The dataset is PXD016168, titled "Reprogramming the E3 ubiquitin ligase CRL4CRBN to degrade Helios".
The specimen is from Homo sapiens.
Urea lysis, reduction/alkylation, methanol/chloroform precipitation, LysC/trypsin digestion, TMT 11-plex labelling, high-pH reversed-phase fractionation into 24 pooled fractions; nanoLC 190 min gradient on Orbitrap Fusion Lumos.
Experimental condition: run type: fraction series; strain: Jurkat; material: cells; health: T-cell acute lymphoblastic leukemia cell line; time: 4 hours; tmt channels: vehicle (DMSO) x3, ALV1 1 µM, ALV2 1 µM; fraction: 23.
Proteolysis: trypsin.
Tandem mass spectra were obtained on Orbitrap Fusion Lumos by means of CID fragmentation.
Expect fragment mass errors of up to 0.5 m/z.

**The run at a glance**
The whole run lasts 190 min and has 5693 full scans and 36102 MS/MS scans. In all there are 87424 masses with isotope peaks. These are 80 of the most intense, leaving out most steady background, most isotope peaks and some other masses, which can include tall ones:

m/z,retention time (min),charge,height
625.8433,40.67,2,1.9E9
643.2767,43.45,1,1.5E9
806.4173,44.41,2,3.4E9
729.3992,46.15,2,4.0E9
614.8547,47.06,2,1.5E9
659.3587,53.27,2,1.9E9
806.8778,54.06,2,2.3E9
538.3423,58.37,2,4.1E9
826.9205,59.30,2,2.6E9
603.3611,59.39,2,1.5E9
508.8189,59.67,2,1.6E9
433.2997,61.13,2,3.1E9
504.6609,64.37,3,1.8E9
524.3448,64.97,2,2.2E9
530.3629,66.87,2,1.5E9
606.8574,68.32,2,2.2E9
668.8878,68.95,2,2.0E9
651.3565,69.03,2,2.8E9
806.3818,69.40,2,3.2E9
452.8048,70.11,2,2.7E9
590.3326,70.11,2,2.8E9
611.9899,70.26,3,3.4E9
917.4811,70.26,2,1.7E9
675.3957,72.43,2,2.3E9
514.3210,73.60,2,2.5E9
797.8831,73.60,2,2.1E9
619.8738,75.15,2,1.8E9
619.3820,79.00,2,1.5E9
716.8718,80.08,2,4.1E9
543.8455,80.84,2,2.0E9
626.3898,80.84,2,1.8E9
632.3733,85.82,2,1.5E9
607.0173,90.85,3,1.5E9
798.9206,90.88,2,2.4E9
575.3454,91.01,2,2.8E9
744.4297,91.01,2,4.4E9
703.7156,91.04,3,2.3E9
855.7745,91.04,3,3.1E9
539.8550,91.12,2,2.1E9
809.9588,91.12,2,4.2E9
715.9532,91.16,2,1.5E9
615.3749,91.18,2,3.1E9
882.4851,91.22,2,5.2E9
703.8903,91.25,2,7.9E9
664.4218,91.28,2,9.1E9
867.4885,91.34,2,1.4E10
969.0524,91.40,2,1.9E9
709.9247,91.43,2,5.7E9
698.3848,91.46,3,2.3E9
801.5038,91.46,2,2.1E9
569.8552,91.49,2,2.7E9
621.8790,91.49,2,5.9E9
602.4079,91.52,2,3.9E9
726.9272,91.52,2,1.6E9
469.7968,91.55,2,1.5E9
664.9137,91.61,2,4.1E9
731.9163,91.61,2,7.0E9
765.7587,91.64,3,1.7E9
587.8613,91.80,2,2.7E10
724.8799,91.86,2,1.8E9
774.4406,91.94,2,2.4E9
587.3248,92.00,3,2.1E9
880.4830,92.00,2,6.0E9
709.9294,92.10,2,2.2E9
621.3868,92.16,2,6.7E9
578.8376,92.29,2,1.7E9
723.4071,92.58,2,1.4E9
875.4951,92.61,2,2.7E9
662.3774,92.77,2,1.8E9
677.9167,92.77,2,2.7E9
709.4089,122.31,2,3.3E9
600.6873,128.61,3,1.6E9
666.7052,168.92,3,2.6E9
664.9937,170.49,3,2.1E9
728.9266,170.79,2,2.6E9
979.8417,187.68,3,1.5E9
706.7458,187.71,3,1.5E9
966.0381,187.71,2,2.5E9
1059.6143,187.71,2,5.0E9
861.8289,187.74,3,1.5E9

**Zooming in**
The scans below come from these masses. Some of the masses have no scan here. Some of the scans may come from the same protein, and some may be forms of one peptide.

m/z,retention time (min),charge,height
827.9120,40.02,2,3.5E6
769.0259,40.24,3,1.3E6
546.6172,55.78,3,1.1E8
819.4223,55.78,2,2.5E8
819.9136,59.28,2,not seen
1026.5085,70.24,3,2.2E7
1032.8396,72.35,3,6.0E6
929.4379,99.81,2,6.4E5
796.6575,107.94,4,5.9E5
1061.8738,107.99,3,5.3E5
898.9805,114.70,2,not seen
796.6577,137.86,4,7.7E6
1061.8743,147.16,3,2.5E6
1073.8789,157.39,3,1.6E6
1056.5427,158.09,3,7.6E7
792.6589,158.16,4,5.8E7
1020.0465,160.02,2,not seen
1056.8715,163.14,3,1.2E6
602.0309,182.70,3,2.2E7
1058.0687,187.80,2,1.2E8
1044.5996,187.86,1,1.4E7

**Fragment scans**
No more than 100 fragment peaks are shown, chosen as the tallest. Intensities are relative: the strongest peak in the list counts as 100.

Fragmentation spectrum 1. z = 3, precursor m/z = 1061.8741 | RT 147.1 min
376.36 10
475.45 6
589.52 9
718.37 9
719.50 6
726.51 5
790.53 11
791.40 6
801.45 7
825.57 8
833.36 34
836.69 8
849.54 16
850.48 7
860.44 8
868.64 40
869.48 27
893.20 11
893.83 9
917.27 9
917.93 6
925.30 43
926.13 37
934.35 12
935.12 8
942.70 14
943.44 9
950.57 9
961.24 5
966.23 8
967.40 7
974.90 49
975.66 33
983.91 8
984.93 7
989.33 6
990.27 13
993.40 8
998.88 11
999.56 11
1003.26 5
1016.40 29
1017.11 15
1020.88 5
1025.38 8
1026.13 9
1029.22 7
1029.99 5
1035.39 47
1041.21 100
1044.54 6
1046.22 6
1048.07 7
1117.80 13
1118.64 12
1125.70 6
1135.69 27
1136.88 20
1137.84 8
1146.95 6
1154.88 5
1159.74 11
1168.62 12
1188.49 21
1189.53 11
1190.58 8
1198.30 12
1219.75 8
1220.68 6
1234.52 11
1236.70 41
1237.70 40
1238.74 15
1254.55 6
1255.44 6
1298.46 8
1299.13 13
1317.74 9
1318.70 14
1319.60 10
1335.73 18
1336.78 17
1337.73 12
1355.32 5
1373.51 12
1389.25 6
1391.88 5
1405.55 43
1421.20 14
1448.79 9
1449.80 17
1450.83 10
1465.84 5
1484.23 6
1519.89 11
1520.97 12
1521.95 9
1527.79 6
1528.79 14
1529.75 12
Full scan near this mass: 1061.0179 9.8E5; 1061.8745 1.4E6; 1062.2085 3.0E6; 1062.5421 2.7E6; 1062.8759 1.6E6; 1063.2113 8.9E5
Peak assignments: y1 = 376.36 | y2 = 475.45 | y3 = 589.52 | y4 = 718.37 | b5 = 790.53 | b5 M+1 = 791.40 | b13++ = 833.36 | y21+++ = 836.69 | y5 = 849.54 | y5 M+1 = 850.48 | b14++ = 868.64 | b15++ = 925.30 | y15++ = 934.35 | y6 = 950.57 | b16++ = 974.90 | y16++ = 998.88 | b19++ = 1117.80 | y8 = 1135.69 | y8 M+1 = 1136.88 | b9 = 1188.49 | b9 M+1 = 1189.53 | y9 = 1236.70 | y9 M+1 = 1237.70 | b22++ = 1298.46 | y10-H2O or b10 = 1317.74 | y10-NH3 or y22-H2O++ = 1318.70 | y10 = 1335.73 | y10 M+1 = 1336.78 | b23++ = 1355.32 | y23++ = 1391.88 | y11 = 1448.79 | y12 = 1519.89 | y12 M+1 = 1520.97 | b12 = 1527.79
Likeliest peptide: (+229.16)-DGQM(+15.99)LPGEDEPLHALVTANTMENVK(+229.16)
Estimated confidence: confident
Source protein: Splicing factor 1 (SF1, Q15637)

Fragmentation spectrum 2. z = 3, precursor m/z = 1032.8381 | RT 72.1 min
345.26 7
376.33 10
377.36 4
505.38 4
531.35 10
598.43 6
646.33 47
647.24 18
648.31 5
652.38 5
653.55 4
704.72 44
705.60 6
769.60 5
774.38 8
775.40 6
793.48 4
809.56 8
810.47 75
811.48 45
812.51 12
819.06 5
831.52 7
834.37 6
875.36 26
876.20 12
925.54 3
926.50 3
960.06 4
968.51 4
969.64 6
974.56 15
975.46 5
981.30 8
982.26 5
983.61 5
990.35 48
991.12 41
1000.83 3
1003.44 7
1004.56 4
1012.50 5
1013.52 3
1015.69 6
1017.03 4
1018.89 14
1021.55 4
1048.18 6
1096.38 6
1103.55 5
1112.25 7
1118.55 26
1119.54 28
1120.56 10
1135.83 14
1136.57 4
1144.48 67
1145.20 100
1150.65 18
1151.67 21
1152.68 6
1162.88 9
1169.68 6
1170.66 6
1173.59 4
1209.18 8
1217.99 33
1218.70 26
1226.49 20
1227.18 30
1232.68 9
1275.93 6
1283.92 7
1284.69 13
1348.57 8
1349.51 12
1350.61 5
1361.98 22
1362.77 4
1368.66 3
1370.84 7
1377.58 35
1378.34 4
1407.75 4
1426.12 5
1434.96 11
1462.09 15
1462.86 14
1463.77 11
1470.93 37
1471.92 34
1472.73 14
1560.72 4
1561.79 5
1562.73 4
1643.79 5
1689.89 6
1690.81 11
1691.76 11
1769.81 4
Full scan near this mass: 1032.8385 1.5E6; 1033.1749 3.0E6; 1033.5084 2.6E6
Peak assignments: b1 = 345.26 | y1 = 376.33 | y2 = 505.38 | b3 = 531.35 | b4 = 646.33 | b4 M+1 = 647.24 | y3 = 652.38 | y11++ = 704.72 | b5 = 774.38 | y5-NH3 = 793.48 | y5 = 810.47 | y5 M+1 = 811.48 | b6 or y14++ = 875.36 | y6 = 925.54 | y16-H2O++ = 981.30 | y16++ = 990.35 | b7 = 1003.44 | b7 M+1 = 1004.56 | b8 = 1118.55 | b19++ = 1144.48 | y9 = 1150.65 | y20++ = 1226.49 | b10 = 1348.57 | y11 = 1407.75 | b12 = 1560.72 | b12 M+1 = 1561.79 | b13 = 1689.89
Likeliest peptide: (+229.16)-DGEDQTQDTELVETRPAGDGTFQ(+0.98)K(+229.16)
Estimated confidence: confident
Source protein: HLA class I histocompatibility antigen, C alpha chain (HLA-C, P10321) (or a close relative)

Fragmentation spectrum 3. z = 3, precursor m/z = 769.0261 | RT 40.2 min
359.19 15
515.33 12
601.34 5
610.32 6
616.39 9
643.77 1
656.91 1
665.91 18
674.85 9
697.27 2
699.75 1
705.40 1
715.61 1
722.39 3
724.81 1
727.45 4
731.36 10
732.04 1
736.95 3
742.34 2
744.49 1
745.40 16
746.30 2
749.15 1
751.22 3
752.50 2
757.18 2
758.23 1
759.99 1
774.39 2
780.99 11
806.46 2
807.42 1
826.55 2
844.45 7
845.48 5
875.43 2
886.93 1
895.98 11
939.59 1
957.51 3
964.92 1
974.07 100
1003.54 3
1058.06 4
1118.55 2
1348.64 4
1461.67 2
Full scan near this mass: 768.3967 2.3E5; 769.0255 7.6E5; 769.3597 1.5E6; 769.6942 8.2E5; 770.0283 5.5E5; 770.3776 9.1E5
Against scan 2, the neutral mass is about 791.44 Da lighter. Shared peaks include that scan's b5, b7, b8 and b10. Shifted by that mass: scan 2's y9 to 359.19 (y4 here), y11 to 616.39 (y6 here).
Peak assignments: y4 = 359.19 | y5 = 515.33 | b9-H2O++ = 601.34 | b9++ = 610.32 | y6 = 616.39 | b10-H2O++ = 665.91 | b10++ = 674.85 | b11-H2O++ = 722.39 | y7-H2O = 727.45 | b11++ = 731.36 | y7 = 745.40 | y7 M+1 = 746.30 | b5 = 774.39 | b12++ = 780.99 | y8 = 844.45 | b6 = 875.43 | b14++ = 895.98 | y9 = 957.51 | b15++ = 974.07 | b7 = 1003.54 | b17++ = 1058.06 | b8 = 1118.55 | b10 = 1348.64 | b11 = 1461.67
Likeliest peptide: (+229.16)-DGEDQTQDTELVETRPAGD
Estimated confidence: confident
Source protein: HLA class I histocompatibility antigen, C alpha chain (HLA-C, P10321) (or a close relative)

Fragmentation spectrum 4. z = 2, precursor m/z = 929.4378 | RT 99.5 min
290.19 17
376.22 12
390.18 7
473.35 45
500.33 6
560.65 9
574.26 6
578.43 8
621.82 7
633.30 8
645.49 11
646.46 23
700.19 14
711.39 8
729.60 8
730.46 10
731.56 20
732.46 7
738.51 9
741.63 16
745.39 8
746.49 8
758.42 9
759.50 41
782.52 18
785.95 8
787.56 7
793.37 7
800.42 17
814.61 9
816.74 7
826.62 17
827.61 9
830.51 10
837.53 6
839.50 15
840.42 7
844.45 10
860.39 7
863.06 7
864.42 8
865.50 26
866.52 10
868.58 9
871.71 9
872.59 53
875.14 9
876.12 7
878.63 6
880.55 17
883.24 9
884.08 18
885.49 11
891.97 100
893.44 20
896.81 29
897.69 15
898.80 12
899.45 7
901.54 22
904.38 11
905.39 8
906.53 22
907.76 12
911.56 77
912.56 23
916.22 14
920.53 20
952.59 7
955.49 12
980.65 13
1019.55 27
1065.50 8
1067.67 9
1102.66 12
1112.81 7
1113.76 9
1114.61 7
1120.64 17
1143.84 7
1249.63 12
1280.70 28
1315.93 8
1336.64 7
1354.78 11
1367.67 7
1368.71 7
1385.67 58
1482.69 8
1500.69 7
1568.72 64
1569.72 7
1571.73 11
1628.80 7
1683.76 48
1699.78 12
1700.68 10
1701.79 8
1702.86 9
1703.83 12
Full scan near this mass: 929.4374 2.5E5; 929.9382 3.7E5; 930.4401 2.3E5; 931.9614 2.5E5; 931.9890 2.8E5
Peak assignments: y2 = 290.19 | b3 = 473.35 | y5-NH3 = 574.26 | b4 = 633.30 | y6 = 738.51 | b5 = 793.37 | y7 = 839.50 | y7 M+1 = 840.42 | b6 = 906.53 | prec-H2O++ = 920.53 | y8 = 952.59 | b7 = 1019.55 | y9 = 1065.50 | b8-H2O = 1102.66 | b8 = 1120.64 | b9-H2O = 1249.63 | b10-H2O = 1336.64 | b10 = 1354.78 | y11-H2O = 1367.67 | y11 = 1385.67 | y12-H2O = 1482.69 | y12 = 1500.69 | b12 = 1568.72 | b12 M+1 = 1569.72 | y13 = 1571.73 | b13 = 1683.76
Likeliest peptide: (+229.16)-GADC(+57.02)C(+57.02)LLTFSVDDR
Estimated confidence: confident
Source protein: Ras-related protein Rab-9B (RAB9B, Q9NP90)

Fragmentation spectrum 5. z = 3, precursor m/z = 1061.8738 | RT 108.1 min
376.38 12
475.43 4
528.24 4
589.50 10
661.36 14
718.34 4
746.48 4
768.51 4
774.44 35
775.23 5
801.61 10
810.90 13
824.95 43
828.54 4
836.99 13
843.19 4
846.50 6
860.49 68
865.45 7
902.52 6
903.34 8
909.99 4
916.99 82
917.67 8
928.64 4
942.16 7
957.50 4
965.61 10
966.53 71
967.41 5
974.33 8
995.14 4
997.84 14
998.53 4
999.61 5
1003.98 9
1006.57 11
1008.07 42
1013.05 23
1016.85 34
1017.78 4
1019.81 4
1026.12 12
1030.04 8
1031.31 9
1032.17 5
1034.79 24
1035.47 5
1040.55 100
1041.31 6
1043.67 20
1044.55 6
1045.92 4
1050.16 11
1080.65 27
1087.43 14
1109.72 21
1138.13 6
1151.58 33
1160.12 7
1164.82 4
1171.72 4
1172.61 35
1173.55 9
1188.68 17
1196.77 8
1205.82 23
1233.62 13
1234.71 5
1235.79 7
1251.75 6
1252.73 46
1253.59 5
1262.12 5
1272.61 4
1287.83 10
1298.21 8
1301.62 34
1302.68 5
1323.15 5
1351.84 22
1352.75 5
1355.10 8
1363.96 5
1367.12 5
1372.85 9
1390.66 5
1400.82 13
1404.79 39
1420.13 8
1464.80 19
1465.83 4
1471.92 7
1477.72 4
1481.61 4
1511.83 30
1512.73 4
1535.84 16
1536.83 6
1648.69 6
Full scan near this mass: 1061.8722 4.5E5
Same precursor as scan 1, but 39 min earlier. A modification may sit on another residue here, which would move the fragments between the two sites. Shared peaks include that scan's b22++, b23++, y1, y2 and y3.
Peak assignments: y1 = 376.38 | y2 = 475.43 | y3 = 589.50 | b4 = 661.36 | a5 = 746.48 | y12++ = 768.51 | b5 = 774.44 | b13++ = 824.95 | y13++ = 836.99 | b14++ = 860.49 | y5 = 865.45 | b15++ = 916.99 | b7 = 928.64 | y15++ = 942.16 | y6 = 966.53 | y6 M+1 = 967.41 | y16++ = 1006.57 | b17-H2O++ = 1008.07 | b17++ = 1016.85 | b8-NH3 = 1040.55 | b18-H2O++ = 1043.67 | y7 = 1080.65 | b19++ = 1109.72 | y8 = 1151.58 | b20++ = 1160.12 | b9 = 1172.61 | b9 M+1 = 1173.55 | y20-H2O++ = 1196.77 | y20++ = 1205.82 | b21++ = 1233.62 | y9 = 1252.73 | y9 M+1 = 1253.59 | y21++ = 1262.12 | b22++ = 1298.21 | b10 = 1301.62 | b10 M+1 = 1302.68 | y10 = 1351.84 | y10 M+1 = 1352.75 | b23++ = 1355.10 | b24++ = 1404.79 | y24++ = 1420.13 | y11 = 1464.80 | y11 M+1 = 1465.83 | b12 = 1511.83 | b12 M+1 = 1512.73 | y12 = 1535.84 | y12 M+1 = 1536.83 | b13 = 1648.69
Likeliest peptide: (+229.16)-DGQMLPGEDEPLHALVTANTM(+15.99)ENVK(+229.16)
Estimated confidence: confident
Source protein: Splicing factor 1 (SF1, Q15637)

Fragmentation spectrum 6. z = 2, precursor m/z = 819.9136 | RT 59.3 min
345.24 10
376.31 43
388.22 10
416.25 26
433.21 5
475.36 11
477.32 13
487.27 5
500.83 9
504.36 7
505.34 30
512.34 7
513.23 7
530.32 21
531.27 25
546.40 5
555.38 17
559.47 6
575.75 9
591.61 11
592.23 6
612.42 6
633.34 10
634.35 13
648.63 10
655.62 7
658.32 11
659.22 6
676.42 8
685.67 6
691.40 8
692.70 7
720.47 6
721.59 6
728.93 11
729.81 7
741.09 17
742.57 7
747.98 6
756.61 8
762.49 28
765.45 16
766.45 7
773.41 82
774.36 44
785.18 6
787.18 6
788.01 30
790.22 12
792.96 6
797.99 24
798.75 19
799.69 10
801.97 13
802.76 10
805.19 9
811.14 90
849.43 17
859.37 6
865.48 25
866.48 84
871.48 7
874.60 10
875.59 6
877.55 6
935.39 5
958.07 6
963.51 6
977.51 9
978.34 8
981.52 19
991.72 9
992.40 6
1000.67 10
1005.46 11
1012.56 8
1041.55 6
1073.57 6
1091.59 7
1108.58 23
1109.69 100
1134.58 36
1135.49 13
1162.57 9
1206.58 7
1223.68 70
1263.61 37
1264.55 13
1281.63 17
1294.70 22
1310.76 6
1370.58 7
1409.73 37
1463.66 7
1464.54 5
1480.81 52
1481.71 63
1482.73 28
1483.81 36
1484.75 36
Peak assignments: y1 = 376.31 | a1 = 388.22 | b1 = 416.25 | y2-H2O = 487.27 | y2 = 505.34 | b2-H2O = 512.34 | b2 = 530.32 | y7++ = 555.38 | y8++ = 612.42 | y3 = 634.35 | b3 = 658.32 | b3 M+1 = 659.22 | y4 = 765.45 | y4 M+1 = 766.45 | b4 = 773.41 | b4 M+1 = 774.36 | prec-H2O++ = 811.14 | y5-NH3 = 849.43 | y5 = 866.48 | b5 = 874.60 | b5 M+1 = 875.59 | y6-H2O = 963.51 | a6 = 977.51 | y6 = 981.52 | b6 = 1005.46 | y7-H2O = 1091.59 | y7 = 1109.69 | b7 = 1134.58 | b7 M+1 = 1135.49 | y8-NH3 = 1206.58 | y8 = 1223.68 | b8 = 1263.61 | b8 M+1 = 1264.55
Likeliest peptide: (+229.16)-WNQDTMEQ(+0.98)K(+229.16)
Estimated confidence: confident
Source protein: Splicing factor 1 (SF1, Q15637)

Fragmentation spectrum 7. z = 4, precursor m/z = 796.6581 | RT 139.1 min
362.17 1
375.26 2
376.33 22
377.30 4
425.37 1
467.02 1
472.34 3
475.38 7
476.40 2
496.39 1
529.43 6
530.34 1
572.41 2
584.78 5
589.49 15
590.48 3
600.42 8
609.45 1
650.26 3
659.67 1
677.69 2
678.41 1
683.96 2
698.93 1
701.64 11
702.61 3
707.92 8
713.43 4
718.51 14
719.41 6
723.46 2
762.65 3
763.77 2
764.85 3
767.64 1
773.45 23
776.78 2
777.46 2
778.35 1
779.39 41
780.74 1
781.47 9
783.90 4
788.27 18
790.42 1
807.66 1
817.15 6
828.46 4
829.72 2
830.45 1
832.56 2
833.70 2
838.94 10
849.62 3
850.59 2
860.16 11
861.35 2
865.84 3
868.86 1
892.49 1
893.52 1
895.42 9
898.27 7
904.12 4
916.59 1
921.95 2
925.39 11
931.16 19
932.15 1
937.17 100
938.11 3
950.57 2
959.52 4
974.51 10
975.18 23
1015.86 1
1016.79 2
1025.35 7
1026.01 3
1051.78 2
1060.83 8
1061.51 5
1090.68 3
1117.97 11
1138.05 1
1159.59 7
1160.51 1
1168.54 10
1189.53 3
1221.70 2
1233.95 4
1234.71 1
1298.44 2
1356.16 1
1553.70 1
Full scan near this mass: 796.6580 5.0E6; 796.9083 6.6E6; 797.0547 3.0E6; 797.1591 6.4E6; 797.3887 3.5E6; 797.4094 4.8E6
Same neutral mass as scan 1, in a different charge state, but 8 min earlier. Shared peaks include that scan's b16++, b19++, y1, y2, y3, y4, y5 and y6.
Peak assignments: y1 = 376.33 | y1 M+1 = 377.30 | y2 = 475.38 | y2 M+1 = 476.40 | y3-NH3 = 572.41 | y3 = 589.49 | y3 M+1 = 590.48 | b11++ = 707.92 | y4 = 718.51 | y4 M+1 = 719.41 | b5-NH3 = 773.45 | b20+++ = 779.39 | y5-NH3 = 832.56 | y5 = 849.62 | y5 M+1 = 850.59 | b15++ or y15-H2O++ = 925.39 | b24+++ = 937.17 | y6 = 950.57 | b16++ = 974.51 | b17++ = 1025.35 | b18++ = 1060.83 | b19++ = 1117.97 | b20++ = 1168.54 | b21++ = 1233.95
Likeliest peptide: (+229.16)-DGQM(+15.99)LPGEDEPLHALVTANTMENVK(+229.16)
Estimated confidence: confident
Source protein: Splicing factor 1 (SF1, Q15637)

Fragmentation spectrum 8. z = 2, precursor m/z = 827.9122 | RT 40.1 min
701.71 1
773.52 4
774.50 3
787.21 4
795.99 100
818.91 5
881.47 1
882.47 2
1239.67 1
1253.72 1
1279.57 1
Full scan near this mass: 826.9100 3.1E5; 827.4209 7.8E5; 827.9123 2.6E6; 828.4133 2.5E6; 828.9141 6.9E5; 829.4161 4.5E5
Peak assignments: prec-H2O++ = 818.91 | b8 = 1279.57
Likeliest peptide: (+229.16)-WN(+0.98)QDTM(+15.99)EQK(+229.16)
Estimated confidence: unlikely
Runners-up: (+229.16)-WNQDTM(+15.99)EQ(+0.98)K(+229.16) (unlikely); (+229.16)-WNQ(+0.98)DTM(+15.99)EQK(+229.16) (unlikely)
Source protein: Splicing factor 1 (SF1, Q15637), if the peptide is right

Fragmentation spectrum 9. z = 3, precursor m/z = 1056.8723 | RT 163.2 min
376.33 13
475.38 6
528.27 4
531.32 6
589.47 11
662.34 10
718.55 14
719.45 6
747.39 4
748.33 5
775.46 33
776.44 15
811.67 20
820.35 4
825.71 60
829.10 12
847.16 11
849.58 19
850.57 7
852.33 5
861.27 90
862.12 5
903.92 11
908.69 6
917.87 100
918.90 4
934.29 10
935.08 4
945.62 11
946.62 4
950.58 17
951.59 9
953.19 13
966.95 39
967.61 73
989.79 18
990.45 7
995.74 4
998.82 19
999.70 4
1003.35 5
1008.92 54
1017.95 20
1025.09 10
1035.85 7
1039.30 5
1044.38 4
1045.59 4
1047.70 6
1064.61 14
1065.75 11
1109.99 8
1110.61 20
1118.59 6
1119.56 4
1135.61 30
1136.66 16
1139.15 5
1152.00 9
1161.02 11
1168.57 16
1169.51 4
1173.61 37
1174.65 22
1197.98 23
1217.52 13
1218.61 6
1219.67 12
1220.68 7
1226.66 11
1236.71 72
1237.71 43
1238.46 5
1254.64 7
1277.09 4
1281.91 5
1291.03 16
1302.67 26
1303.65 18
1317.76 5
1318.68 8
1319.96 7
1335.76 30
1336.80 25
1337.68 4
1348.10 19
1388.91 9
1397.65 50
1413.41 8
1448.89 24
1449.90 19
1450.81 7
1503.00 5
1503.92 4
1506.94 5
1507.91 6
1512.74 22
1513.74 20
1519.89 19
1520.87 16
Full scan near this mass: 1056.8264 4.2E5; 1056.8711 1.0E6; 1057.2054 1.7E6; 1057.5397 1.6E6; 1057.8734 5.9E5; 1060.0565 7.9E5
Relative to scan 5, the neutral mass is about 15.00 Da lighter. Recurring here: scan 5's y1, y2 and y3. Shifted by that mass, divided by the ion's charge: that scan's b22++ to 1291.03, b24++ to 1397.65, y13++ to 829.10, y15++ to 934.29, y16++ to 998.82.
Peak assignments: y1 = 376.33 | y2 = 475.38 | b3 = 531.32 | y3 = 589.47 | b4 = 662.34 | y4 = 718.55 | y4 M+1 = 719.45 | b5 = 775.46 | b5 M+1 = 776.44 | b13++ = 825.71 | y13++ = 829.10 | y5 = 849.58 | y5 M+1 = 850.57 | b14++ = 861.27 | b15++ = 917.87 | y15++ = 934.29 | y6 = 950.58 | y6 M+1 = 951.59 | b16++ = 966.95 | y16-H2O++ = 989.79 | y16++ = 998.82 | b17++ = 1017.95 | y7 = 1064.61 | y7 M+1 = 1065.75 | y8-NH3 = 1118.59 | y8-NH3 M+1 = 1119.56 | y8 = 1135.61 | y8 M+1 = 1136.66 | b20++ = 1161.02 | b9 = 1173.61 | b9 M+1 = 1174.65 | y20++ = 1197.98 | y9-NH3 = 1219.67 | y9-NH3 M+1 = 1220.68 | y9 = 1236.71 | y9 M+1 = 1237.71 | b22++ = 1291.03 | b10 = 1302.67 | b10 M+1 = 1303.65 | y10-H2O = 1317.76 | y22++ = 1319.96 | y10 = 1335.76 | y10 M+1 = 1336.80 | b23++ = 1348.10 | b24++ = 1397.65 | y11 = 1448.89 | y11 M+1 = 1449.90 | b12 = 1512.74 | b12 M+1 = 1513.74 | y12 = 1519.89 | y12 M+1 = 1520.87
Likeliest peptide: (+229.16)-DGQ(+0.98)MLPGEDEPLHALVTANTMENVK(+229.16)
Estimated confidence: probable
Source protein: Splicing factor 1 (SF1, Q15637)

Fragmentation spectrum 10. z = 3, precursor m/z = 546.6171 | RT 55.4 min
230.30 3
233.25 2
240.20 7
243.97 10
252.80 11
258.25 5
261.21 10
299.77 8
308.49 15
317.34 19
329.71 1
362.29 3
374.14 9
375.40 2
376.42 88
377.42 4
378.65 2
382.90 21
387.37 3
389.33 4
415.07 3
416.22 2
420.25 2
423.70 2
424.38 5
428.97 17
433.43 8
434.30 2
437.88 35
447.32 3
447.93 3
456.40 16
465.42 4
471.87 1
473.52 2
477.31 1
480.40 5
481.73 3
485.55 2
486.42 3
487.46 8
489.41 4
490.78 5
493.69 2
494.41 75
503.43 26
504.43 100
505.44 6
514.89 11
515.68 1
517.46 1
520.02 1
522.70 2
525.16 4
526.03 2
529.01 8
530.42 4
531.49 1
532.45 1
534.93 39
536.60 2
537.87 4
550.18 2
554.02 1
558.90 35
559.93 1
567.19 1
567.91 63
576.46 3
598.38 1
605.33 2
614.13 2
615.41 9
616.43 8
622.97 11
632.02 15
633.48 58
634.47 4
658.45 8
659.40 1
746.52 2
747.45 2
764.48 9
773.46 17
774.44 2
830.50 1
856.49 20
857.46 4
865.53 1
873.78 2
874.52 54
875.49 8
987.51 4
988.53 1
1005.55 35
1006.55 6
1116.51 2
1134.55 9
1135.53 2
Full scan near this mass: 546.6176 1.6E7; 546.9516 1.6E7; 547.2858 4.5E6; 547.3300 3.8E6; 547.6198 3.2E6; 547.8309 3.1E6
Relative to scan 6, the neutral mass is about 0.98 Da lighter. Shared peaks include that scan's b2, b3, b4, b5, b6, b7 and y1.
Peak assignments: y2++ = 252.80 | y3++ = 317.34 | y1 = 376.42 | y1 M+1 = 377.42 | y4++ = 382.90 | b4++ = 387.37 | b5-H2O++ = 428.97 | y5++ = 433.43 | b5++ = 437.88 | y2-H2O = 486.42 | y2-NH3 = 487.46 | y6++ = 490.78 | b6-H2O++ = 494.41 | b6++ = 503.43 | y2 = 504.43 | y2 M+1 = 505.44 | b2 = 530.42 | b2 M+1 = 531.49 | b7-H2O++ = 558.90 | b7++ = 567.91 | y3-H2O = 615.41 | b8-H2O++ = 622.97 | b8++ = 632.02 | y3 = 633.48 | y3 M+1 = 634.47 | b3 = 658.45 | b3 M+1 = 659.40 | y4 = 764.48 | b4 = 773.46 | b4 M+1 = 774.44 | b5-H2O = 856.49 | y5 = 865.53 | b5 = 874.52 | b5 M+1 = 875.49 | b6-H2O = 987.51 | b6 = 1005.55 | b6 M+1 = 1006.55 | b7 = 1134.55 | b7 M+1 = 1135.53
Likeliest peptide: (+229.16)-WNQDTMEQK(+229.16)
Estimated confidence: confident
Source protein: Splicing factor 1 (SF1, Q15637)

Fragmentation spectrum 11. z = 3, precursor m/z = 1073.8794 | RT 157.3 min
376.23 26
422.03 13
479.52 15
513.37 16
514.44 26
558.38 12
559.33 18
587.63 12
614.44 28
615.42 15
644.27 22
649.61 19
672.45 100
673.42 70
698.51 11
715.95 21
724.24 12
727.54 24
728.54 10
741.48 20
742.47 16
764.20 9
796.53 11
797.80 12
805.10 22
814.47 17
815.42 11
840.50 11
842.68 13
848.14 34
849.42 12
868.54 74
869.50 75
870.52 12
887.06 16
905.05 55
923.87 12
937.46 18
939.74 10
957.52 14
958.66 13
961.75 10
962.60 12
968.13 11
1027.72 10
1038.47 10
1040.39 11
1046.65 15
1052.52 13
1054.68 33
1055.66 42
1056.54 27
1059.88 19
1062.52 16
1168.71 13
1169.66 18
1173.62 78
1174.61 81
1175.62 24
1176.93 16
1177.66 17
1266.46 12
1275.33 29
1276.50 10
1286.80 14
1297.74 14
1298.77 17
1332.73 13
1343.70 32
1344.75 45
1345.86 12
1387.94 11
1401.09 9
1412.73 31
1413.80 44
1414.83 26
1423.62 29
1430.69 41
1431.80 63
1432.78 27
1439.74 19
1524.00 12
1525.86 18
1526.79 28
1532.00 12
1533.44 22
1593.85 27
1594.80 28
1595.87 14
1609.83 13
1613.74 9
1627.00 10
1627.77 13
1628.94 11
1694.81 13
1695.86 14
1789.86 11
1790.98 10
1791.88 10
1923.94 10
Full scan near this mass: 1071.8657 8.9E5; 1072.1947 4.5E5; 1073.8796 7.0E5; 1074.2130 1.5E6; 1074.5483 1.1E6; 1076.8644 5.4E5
Peak assignments: y1 = 376.23 | y5++ = 422.03 | y6++ = 479.52 | y2 = 513.37 | b3 = 558.38 | y3 = 614.44 | y3 M+1 = 615.42 | b4 = 672.45 | y11++ = 715.95 | y4 = 727.54 | y4 M+1 = 728.54 | a5 = 741.48 | b12-H2O++ = 805.10 | a6 = 840.50 | y13++ = 848.14 | b6 = 868.54 | y6 = 957.52 | b7 = 1054.68 | b8 = 1168.71 | y8 = 1173.62 | y18++ = 1176.93 | y9 = 1286.80 | b9 = 1297.74 | y10 = 1343.70 | b10 = 1412.73 | b23-H2O++ or y11-NH3 = 1413.80 | y11 = 1430.69 | b11 = 1525.86 | y12 = 1593.85 | y12 M+1 = 1594.80 | b12 = 1627.00 | y13 = 1694.81 | y13 M+1 = 1695.86 | b13 = 1789.86 | b13 M+1 = 1790.98
Likeliest peptide: (+229.16)-NTLNPVWNEDLTYSGITDDDITHK(+229.16)
Estimated confidence: confident
Source protein: Double C2-like domain-containing protein alpha (DOC2A, Q14183)

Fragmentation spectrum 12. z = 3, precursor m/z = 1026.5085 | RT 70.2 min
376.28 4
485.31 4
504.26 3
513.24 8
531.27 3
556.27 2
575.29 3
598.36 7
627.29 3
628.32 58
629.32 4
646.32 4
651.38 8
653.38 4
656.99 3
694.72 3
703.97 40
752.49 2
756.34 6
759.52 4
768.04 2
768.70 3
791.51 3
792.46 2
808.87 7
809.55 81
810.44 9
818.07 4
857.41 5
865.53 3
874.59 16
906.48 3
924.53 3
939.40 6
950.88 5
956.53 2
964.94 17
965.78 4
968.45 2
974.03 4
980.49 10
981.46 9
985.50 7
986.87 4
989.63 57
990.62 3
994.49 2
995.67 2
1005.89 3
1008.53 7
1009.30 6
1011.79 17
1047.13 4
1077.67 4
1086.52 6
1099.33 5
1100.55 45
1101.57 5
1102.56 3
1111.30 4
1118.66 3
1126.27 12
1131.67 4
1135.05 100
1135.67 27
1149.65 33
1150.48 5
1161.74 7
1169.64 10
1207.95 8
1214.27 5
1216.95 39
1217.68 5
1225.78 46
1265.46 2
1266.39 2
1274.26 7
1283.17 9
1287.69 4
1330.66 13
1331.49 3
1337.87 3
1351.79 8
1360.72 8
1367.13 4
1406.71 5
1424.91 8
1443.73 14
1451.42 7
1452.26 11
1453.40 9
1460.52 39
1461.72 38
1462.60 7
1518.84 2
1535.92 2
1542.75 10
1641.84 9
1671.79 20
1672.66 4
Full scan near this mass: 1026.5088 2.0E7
Peak assignments: y1 = 376.28 | a3 = 485.31 | b3 = 513.24 | b4 = 628.32 | b4 M+1 = 629.32 | y3 = 651.38 | y11++ = 703.97 | y4 = 752.49 | b5 = 756.34 | y5-H2O = 791.51 | y5 = 809.55 | y5 M+1 = 810.44 | y13++ = 818.07 | b6 = 857.41 | y14++ = 874.59 | y6 = 924.53 | b15++ = 964.94 | b7-NH3 = 968.45 | y16-H2O++ = 980.49 | b7 = 985.50 | y16++ = 989.63 | y17++ = 1047.13 | b18++ = 1077.67 | b8 = 1100.55 | b8 M+1 = 1101.57 | y18++ = 1111.30 | b19-H2O++ = 1126.27 | y9-H2O = 1131.67 | b19++ = 1135.05 | y9 = 1149.65 | y9 M+1 = 1150.48 | y19++ = 1161.74 | b21++ = 1214.27 | y20++ = 1225.78 | y21++ = 1283.17 | b10 = 1330.66 | b10 M+1 = 1331.49 | b23++ = 1351.79 | b11 = 1443.73 | y12-NH3 = 1518.84 | y12 = 1535.92 | b12 = 1542.75 | b13 = 1671.79 | b13 M+1 = 1672.66
Likeliest peptide: (+229.16)-DGE(-18.01)DQTQDTELVETRPAGDGTFQK(+229.16)
Estimated confidence: possible
Runners-up: (+229.16)-DGED(-18.01)QTQDTELVETRPAGDGTFQK(+229.16) (unlikely); (+229.16)-D(-18.01)GEDQTQDTELVETRPAGDGTFQK(+229.16) (unlikely)
Source protein: HLA class I histocompatibility antigen, C alpha chain (HLA-C, P10321) (or a close relative)

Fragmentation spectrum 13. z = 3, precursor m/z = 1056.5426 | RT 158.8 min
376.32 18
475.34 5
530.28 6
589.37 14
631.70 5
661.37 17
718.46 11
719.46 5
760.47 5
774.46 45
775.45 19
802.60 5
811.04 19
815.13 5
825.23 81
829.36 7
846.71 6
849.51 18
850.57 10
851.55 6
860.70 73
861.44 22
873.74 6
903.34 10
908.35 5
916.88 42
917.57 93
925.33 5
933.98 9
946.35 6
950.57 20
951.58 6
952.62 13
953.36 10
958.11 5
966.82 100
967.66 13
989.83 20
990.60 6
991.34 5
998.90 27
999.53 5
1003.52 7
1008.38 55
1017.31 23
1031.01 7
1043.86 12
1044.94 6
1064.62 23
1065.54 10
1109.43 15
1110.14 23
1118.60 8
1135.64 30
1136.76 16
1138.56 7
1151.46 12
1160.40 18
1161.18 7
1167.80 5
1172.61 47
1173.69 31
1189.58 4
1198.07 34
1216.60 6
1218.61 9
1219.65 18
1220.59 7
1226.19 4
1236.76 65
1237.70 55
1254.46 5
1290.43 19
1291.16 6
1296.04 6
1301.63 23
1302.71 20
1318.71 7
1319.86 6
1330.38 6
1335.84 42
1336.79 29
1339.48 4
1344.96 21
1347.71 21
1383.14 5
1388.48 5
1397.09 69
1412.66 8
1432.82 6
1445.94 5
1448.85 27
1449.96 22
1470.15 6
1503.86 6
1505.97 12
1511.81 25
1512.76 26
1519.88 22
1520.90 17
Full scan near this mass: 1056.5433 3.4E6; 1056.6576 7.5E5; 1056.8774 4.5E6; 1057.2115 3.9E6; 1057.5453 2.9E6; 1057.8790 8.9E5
Relative to scan 9, the neutral mass is about 0.99 Da lighter. Recurring here: that scan's y8, y9, y10, y11, y12, y15++, y16++ and y20++.
Peak assignments: y1 = 376.32 | y2 = 475.34 | b3 = 530.28 | y3 = 589.37 | b4 = 661.37 | y4 = 718.46 | y4 M+1 = 719.46 | y12++ = 760.47 | b5 = 774.46 | b5 M+1 = 775.45 | b13++ = 825.23 | y5 = 849.51 | y5 M+1 = 850.57 | b14++ = 860.70 | b15++ = 916.88 | y15++ = 933.98 | y6 = 950.57 | y6 M+1 = 951.58 | b16++ = 966.82 | y16-H2O++ = 989.83 | y16++ = 998.90 | b17++ = 1017.31 | y7 = 1064.62 | y7 M+1 = 1065.54 | y8-NH3 = 1118.60 | y8 = 1135.64 | y8 M+1 = 1136.76 | b20++ = 1160.40 | b9 = 1172.61 | b9 M+1 = 1173.69 | y20++ = 1198.07 | y9-H2O = 1218.61 | y9-NH3 = 1219.65 | y9-NH3 M+1 = 1220.59 | y9 = 1236.76 | y9 M+1 = 1237.70 | b22++ = 1290.43 | b10 = 1301.63 | b10 M+1 = 1302.71 | y10-NH3 = 1318.71 | y10 = 1335.84 | y10 M+1 = 1336.79 | b24++ = 1397.09 | y24++ = 1412.66 | y11 = 1448.85 | y11 M+1 = 1449.96 | b12 = 1511.81 | b12 M+1 = 1512.76 | y12 = 1519.88 | y12 M+1 = 1520.90
Likeliest peptide: (+229.16)-DGQMLPGEDEPLHALVTANTMENVK(+229.16)
Estimated confidence: confident
Source protein: Splicing factor 1 (SF1, Q15637)

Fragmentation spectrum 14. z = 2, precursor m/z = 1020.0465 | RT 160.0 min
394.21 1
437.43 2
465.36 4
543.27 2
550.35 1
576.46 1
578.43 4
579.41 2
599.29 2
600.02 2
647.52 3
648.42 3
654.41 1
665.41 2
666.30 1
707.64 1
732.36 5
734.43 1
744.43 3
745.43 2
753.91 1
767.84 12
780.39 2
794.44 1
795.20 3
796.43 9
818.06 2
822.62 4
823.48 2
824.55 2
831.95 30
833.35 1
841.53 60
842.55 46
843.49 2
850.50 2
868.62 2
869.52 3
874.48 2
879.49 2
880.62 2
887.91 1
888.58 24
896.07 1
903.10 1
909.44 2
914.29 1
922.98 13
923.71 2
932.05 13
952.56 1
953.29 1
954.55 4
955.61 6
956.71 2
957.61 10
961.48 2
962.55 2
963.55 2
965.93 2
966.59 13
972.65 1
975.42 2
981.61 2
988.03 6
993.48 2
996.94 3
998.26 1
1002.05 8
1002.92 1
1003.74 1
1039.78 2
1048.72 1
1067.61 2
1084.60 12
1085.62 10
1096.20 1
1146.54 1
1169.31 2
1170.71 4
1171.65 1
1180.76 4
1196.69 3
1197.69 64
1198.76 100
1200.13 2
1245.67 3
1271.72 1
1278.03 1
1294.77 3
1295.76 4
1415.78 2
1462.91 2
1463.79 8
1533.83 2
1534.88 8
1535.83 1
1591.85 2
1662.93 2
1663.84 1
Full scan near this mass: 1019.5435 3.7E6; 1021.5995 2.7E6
Peak assignments: y8 = 647.52 | y9 = 744.43 | y9 M+1 = 745.43 | b12++ = 767.84 | y10 = 841.53 | b5 = 868.62 | y11 = 954.55 | b6 = 955.61 | b6 M+1 = 956.71 | b7-NH3 = 1067.61 | b7 = 1084.60 | b7 M+1 = 1085.62 | y13 = 1170.71 | y13 M+1 = 1171.65 | b8 = 1197.69 | b9 = 1294.77 | b11 = 1462.91 | b12 = 1533.83
Likeliest peptide: (+229.16)-WHTLTSELPPAAGALSSA picked at isotope +1
Estimated confidence: confident
Source protein: Double C2-like domain-containing protein alpha (DOC2A, Q14183)

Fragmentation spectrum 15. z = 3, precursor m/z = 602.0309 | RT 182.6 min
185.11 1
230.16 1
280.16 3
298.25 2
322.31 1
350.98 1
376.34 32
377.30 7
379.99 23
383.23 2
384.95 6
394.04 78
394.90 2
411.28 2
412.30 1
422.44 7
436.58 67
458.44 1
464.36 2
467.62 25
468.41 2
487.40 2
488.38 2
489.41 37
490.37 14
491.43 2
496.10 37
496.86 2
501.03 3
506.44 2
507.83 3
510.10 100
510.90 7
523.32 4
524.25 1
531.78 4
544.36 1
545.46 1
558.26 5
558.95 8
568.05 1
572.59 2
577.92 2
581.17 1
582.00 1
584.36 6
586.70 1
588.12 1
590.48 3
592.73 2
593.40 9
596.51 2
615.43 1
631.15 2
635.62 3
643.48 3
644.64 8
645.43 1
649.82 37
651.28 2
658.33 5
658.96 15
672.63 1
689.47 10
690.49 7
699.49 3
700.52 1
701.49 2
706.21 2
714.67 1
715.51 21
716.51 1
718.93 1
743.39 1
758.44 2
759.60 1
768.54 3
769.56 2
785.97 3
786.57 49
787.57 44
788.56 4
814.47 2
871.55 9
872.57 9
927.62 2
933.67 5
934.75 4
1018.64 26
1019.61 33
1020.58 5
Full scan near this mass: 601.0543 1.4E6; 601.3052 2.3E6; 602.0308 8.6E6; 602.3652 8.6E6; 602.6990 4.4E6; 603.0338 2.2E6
Peak assignments: y1 = 376.34 | y1 M+1 = 377.30 | b4++ = 379.99 | y5++ = 394.04 | b5++ = 436.58 | y6++ = 467.62 | y2 = 489.41 | y2 M+1 = 490.37 | b6++ = 510.10 | b7++ = 558.26 | b3 = 643.48 | y9++ = 649.82 | b9++ = 658.33 | y4 = 689.47 | y5-H2O = 768.54 | y5 = 786.57 | b5 = 871.55 | y6 = 933.67 | b6 = 1018.64
Likeliest peptide: (+229.16)-YIHDLFPSLIK(+229.16)
Estimated confidence: confident
Source protein: Ubiquitin carboxyl-terminal hydrolase 34 (USP34, Q70CQ2)

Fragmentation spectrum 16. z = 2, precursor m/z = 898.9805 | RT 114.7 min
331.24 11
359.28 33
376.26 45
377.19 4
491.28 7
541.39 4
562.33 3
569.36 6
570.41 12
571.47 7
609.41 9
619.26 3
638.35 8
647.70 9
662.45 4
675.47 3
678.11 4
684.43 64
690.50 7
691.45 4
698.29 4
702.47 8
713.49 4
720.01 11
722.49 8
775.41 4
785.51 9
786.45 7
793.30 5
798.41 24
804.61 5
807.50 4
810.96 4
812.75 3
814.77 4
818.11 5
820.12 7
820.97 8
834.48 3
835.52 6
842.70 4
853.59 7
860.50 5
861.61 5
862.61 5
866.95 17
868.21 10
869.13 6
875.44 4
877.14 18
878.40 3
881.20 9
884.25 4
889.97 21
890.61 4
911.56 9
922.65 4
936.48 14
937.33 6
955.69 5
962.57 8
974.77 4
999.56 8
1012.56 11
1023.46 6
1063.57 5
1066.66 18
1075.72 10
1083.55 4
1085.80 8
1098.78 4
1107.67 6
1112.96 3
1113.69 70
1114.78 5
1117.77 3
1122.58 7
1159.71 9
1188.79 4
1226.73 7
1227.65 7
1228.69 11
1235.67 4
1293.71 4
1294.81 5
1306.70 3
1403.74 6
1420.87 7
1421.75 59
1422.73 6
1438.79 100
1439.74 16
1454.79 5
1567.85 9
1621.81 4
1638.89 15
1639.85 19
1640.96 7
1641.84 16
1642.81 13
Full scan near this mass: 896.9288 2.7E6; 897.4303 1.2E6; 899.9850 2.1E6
Peak assignments: a1 = 331.24 | b1 = 359.28 | y1 = 376.26 | y1 M+1 = 377.19 | y2 = 491.28 | a3 = 541.39 | b3 = 569.36 | y3 = 638.35 | b4 = 684.43 | y10++ = 720.01 | b5 = 785.51 | y4 = 798.41 | prec-H2O++ = 889.97 | y5 = 911.56 | b7 = 999.56 | y6 = 1012.56 | y7 = 1113.69 | y7 M+1 = 1114.78 | b8 = 1159.71 | y8 = 1228.69 | b9 = 1306.70 | b10-H2O = 1403.74 | y10-H2O = 1420.87 | b10 = 1421.75 | b10 M+1 = 1422.73 | y10 = 1438.79 | y10 M+1 = 1439.74
Likeliest peptide: (+229.16)-EPLDTTLC(+57.02)FDK(+229.16)
Estimated confidence: confident
Source protein: Ubiquitin carboxyl-terminal hydrolase 34 (USP34, Q70CQ2)

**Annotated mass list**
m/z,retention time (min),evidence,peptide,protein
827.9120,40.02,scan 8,(+229.16)-WN(+0.98)QDTM(+15.99)EQK(+229.16) (only a guess),"SF1, if the peptide is right"
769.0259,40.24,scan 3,(+229.16)-DGEDQTQDTELVETRPAGD,HLA-C (or a close relative)
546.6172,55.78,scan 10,(+229.16)-WNQDTMEQK(+229.16),SF1
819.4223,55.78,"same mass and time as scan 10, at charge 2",(+229.16)-WNQDTMEQK(+229.16),SF1
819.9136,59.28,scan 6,(+229.16)-WNQDTMEQ(+0.98)K(+229.16),SF1
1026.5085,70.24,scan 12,(+229.16)-DGE(-18.01)DQTQDTELVETRPAGDGTFQK(+229.16) (site uncertain),HLA-C (or a close relative)
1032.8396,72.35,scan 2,(+229.16)-DGEDQTQDTELVETRPAGDGTFQ(+0.98)K(+229.16),HLA-C (or a close relative)
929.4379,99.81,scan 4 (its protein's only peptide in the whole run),(+229.16)-GADC(+57.02)C(+57.02)LLTFSVDDR,RAB9B (rests on one peptide)
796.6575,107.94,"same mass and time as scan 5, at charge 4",(+229.16)-DGQMLPGEDEPLHALVTANTM(+15.99)ENVK(+229.16),SF1
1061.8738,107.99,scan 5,(+229.16)-DGQMLPGEDEPLHALVTANTM(+15.99)ENVK(+229.16),SF1
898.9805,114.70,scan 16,(+229.16)-EPLDTTLC(+57.02)FDK(+229.16),USP34
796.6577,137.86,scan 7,(+229.16)-DGQM(+15.99)LPGEDEPLHALVTANTMENVK(+229.16),SF1
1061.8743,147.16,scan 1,(+229.16)-DGQM(+15.99)LPGEDEPLHALVTANTMENVK(+229.16),SF1
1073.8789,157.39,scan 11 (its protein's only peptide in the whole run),(+229.16)-NTLNPVWNEDLTYSGITDDDITHK(+229.16),DOC2A (rests on one peptide)
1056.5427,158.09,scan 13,(+229.16)-DGQMLPGEDEPLHALVTANTMENVK(+229.16),SF1
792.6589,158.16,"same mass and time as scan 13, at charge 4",(+229.16)-DGQMLPGEDEPLHALVTANTMENVK(+229.16),SF1
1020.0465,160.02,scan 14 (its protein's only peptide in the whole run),(+229.16)-WHTLTSELPPAAGALSSA picked at isotope +1,DOC2A (rests on one peptide)
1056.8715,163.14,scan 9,(+229.16)-DGQ(+0.98)MLPGEDEPLHALVTANTMENVK(+229.16),SF1
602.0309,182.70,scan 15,(+229.16)-YIHDLFPSLIK(+229.16),USP34
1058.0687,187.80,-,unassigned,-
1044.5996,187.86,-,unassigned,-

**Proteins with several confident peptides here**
- Scans 1, 5, 6, 7, 9, 10 and 13: 2 peptides of Splicing factor 1 (SF1, Q15637). These scans cover residues 22-30 and 192-216 of its 639 residues. Scan 8 may belong here too.
- Scans 2, 3 and 12: 2 peptides of HLA class I histocompatibility antigen, C alpha chain (HLA-C, P10321). These scans cover residues 244-267 of its 366 residues. Each could also come from a close relative.
- Scans 11 and 14: 2 peptides of Double C2-like domain-containing protein alpha (DOC2A, Q14183). These scans cover residues 150-173 and 383-400 of its 400 residues.
- Scans 15 and 16: 2 peptides of Ubiquitin carboxyl-terminal hydrolase 34 (USP34, Q70CQ2). These scans cover residues 302-312 and 424-434 of its 3546 residues.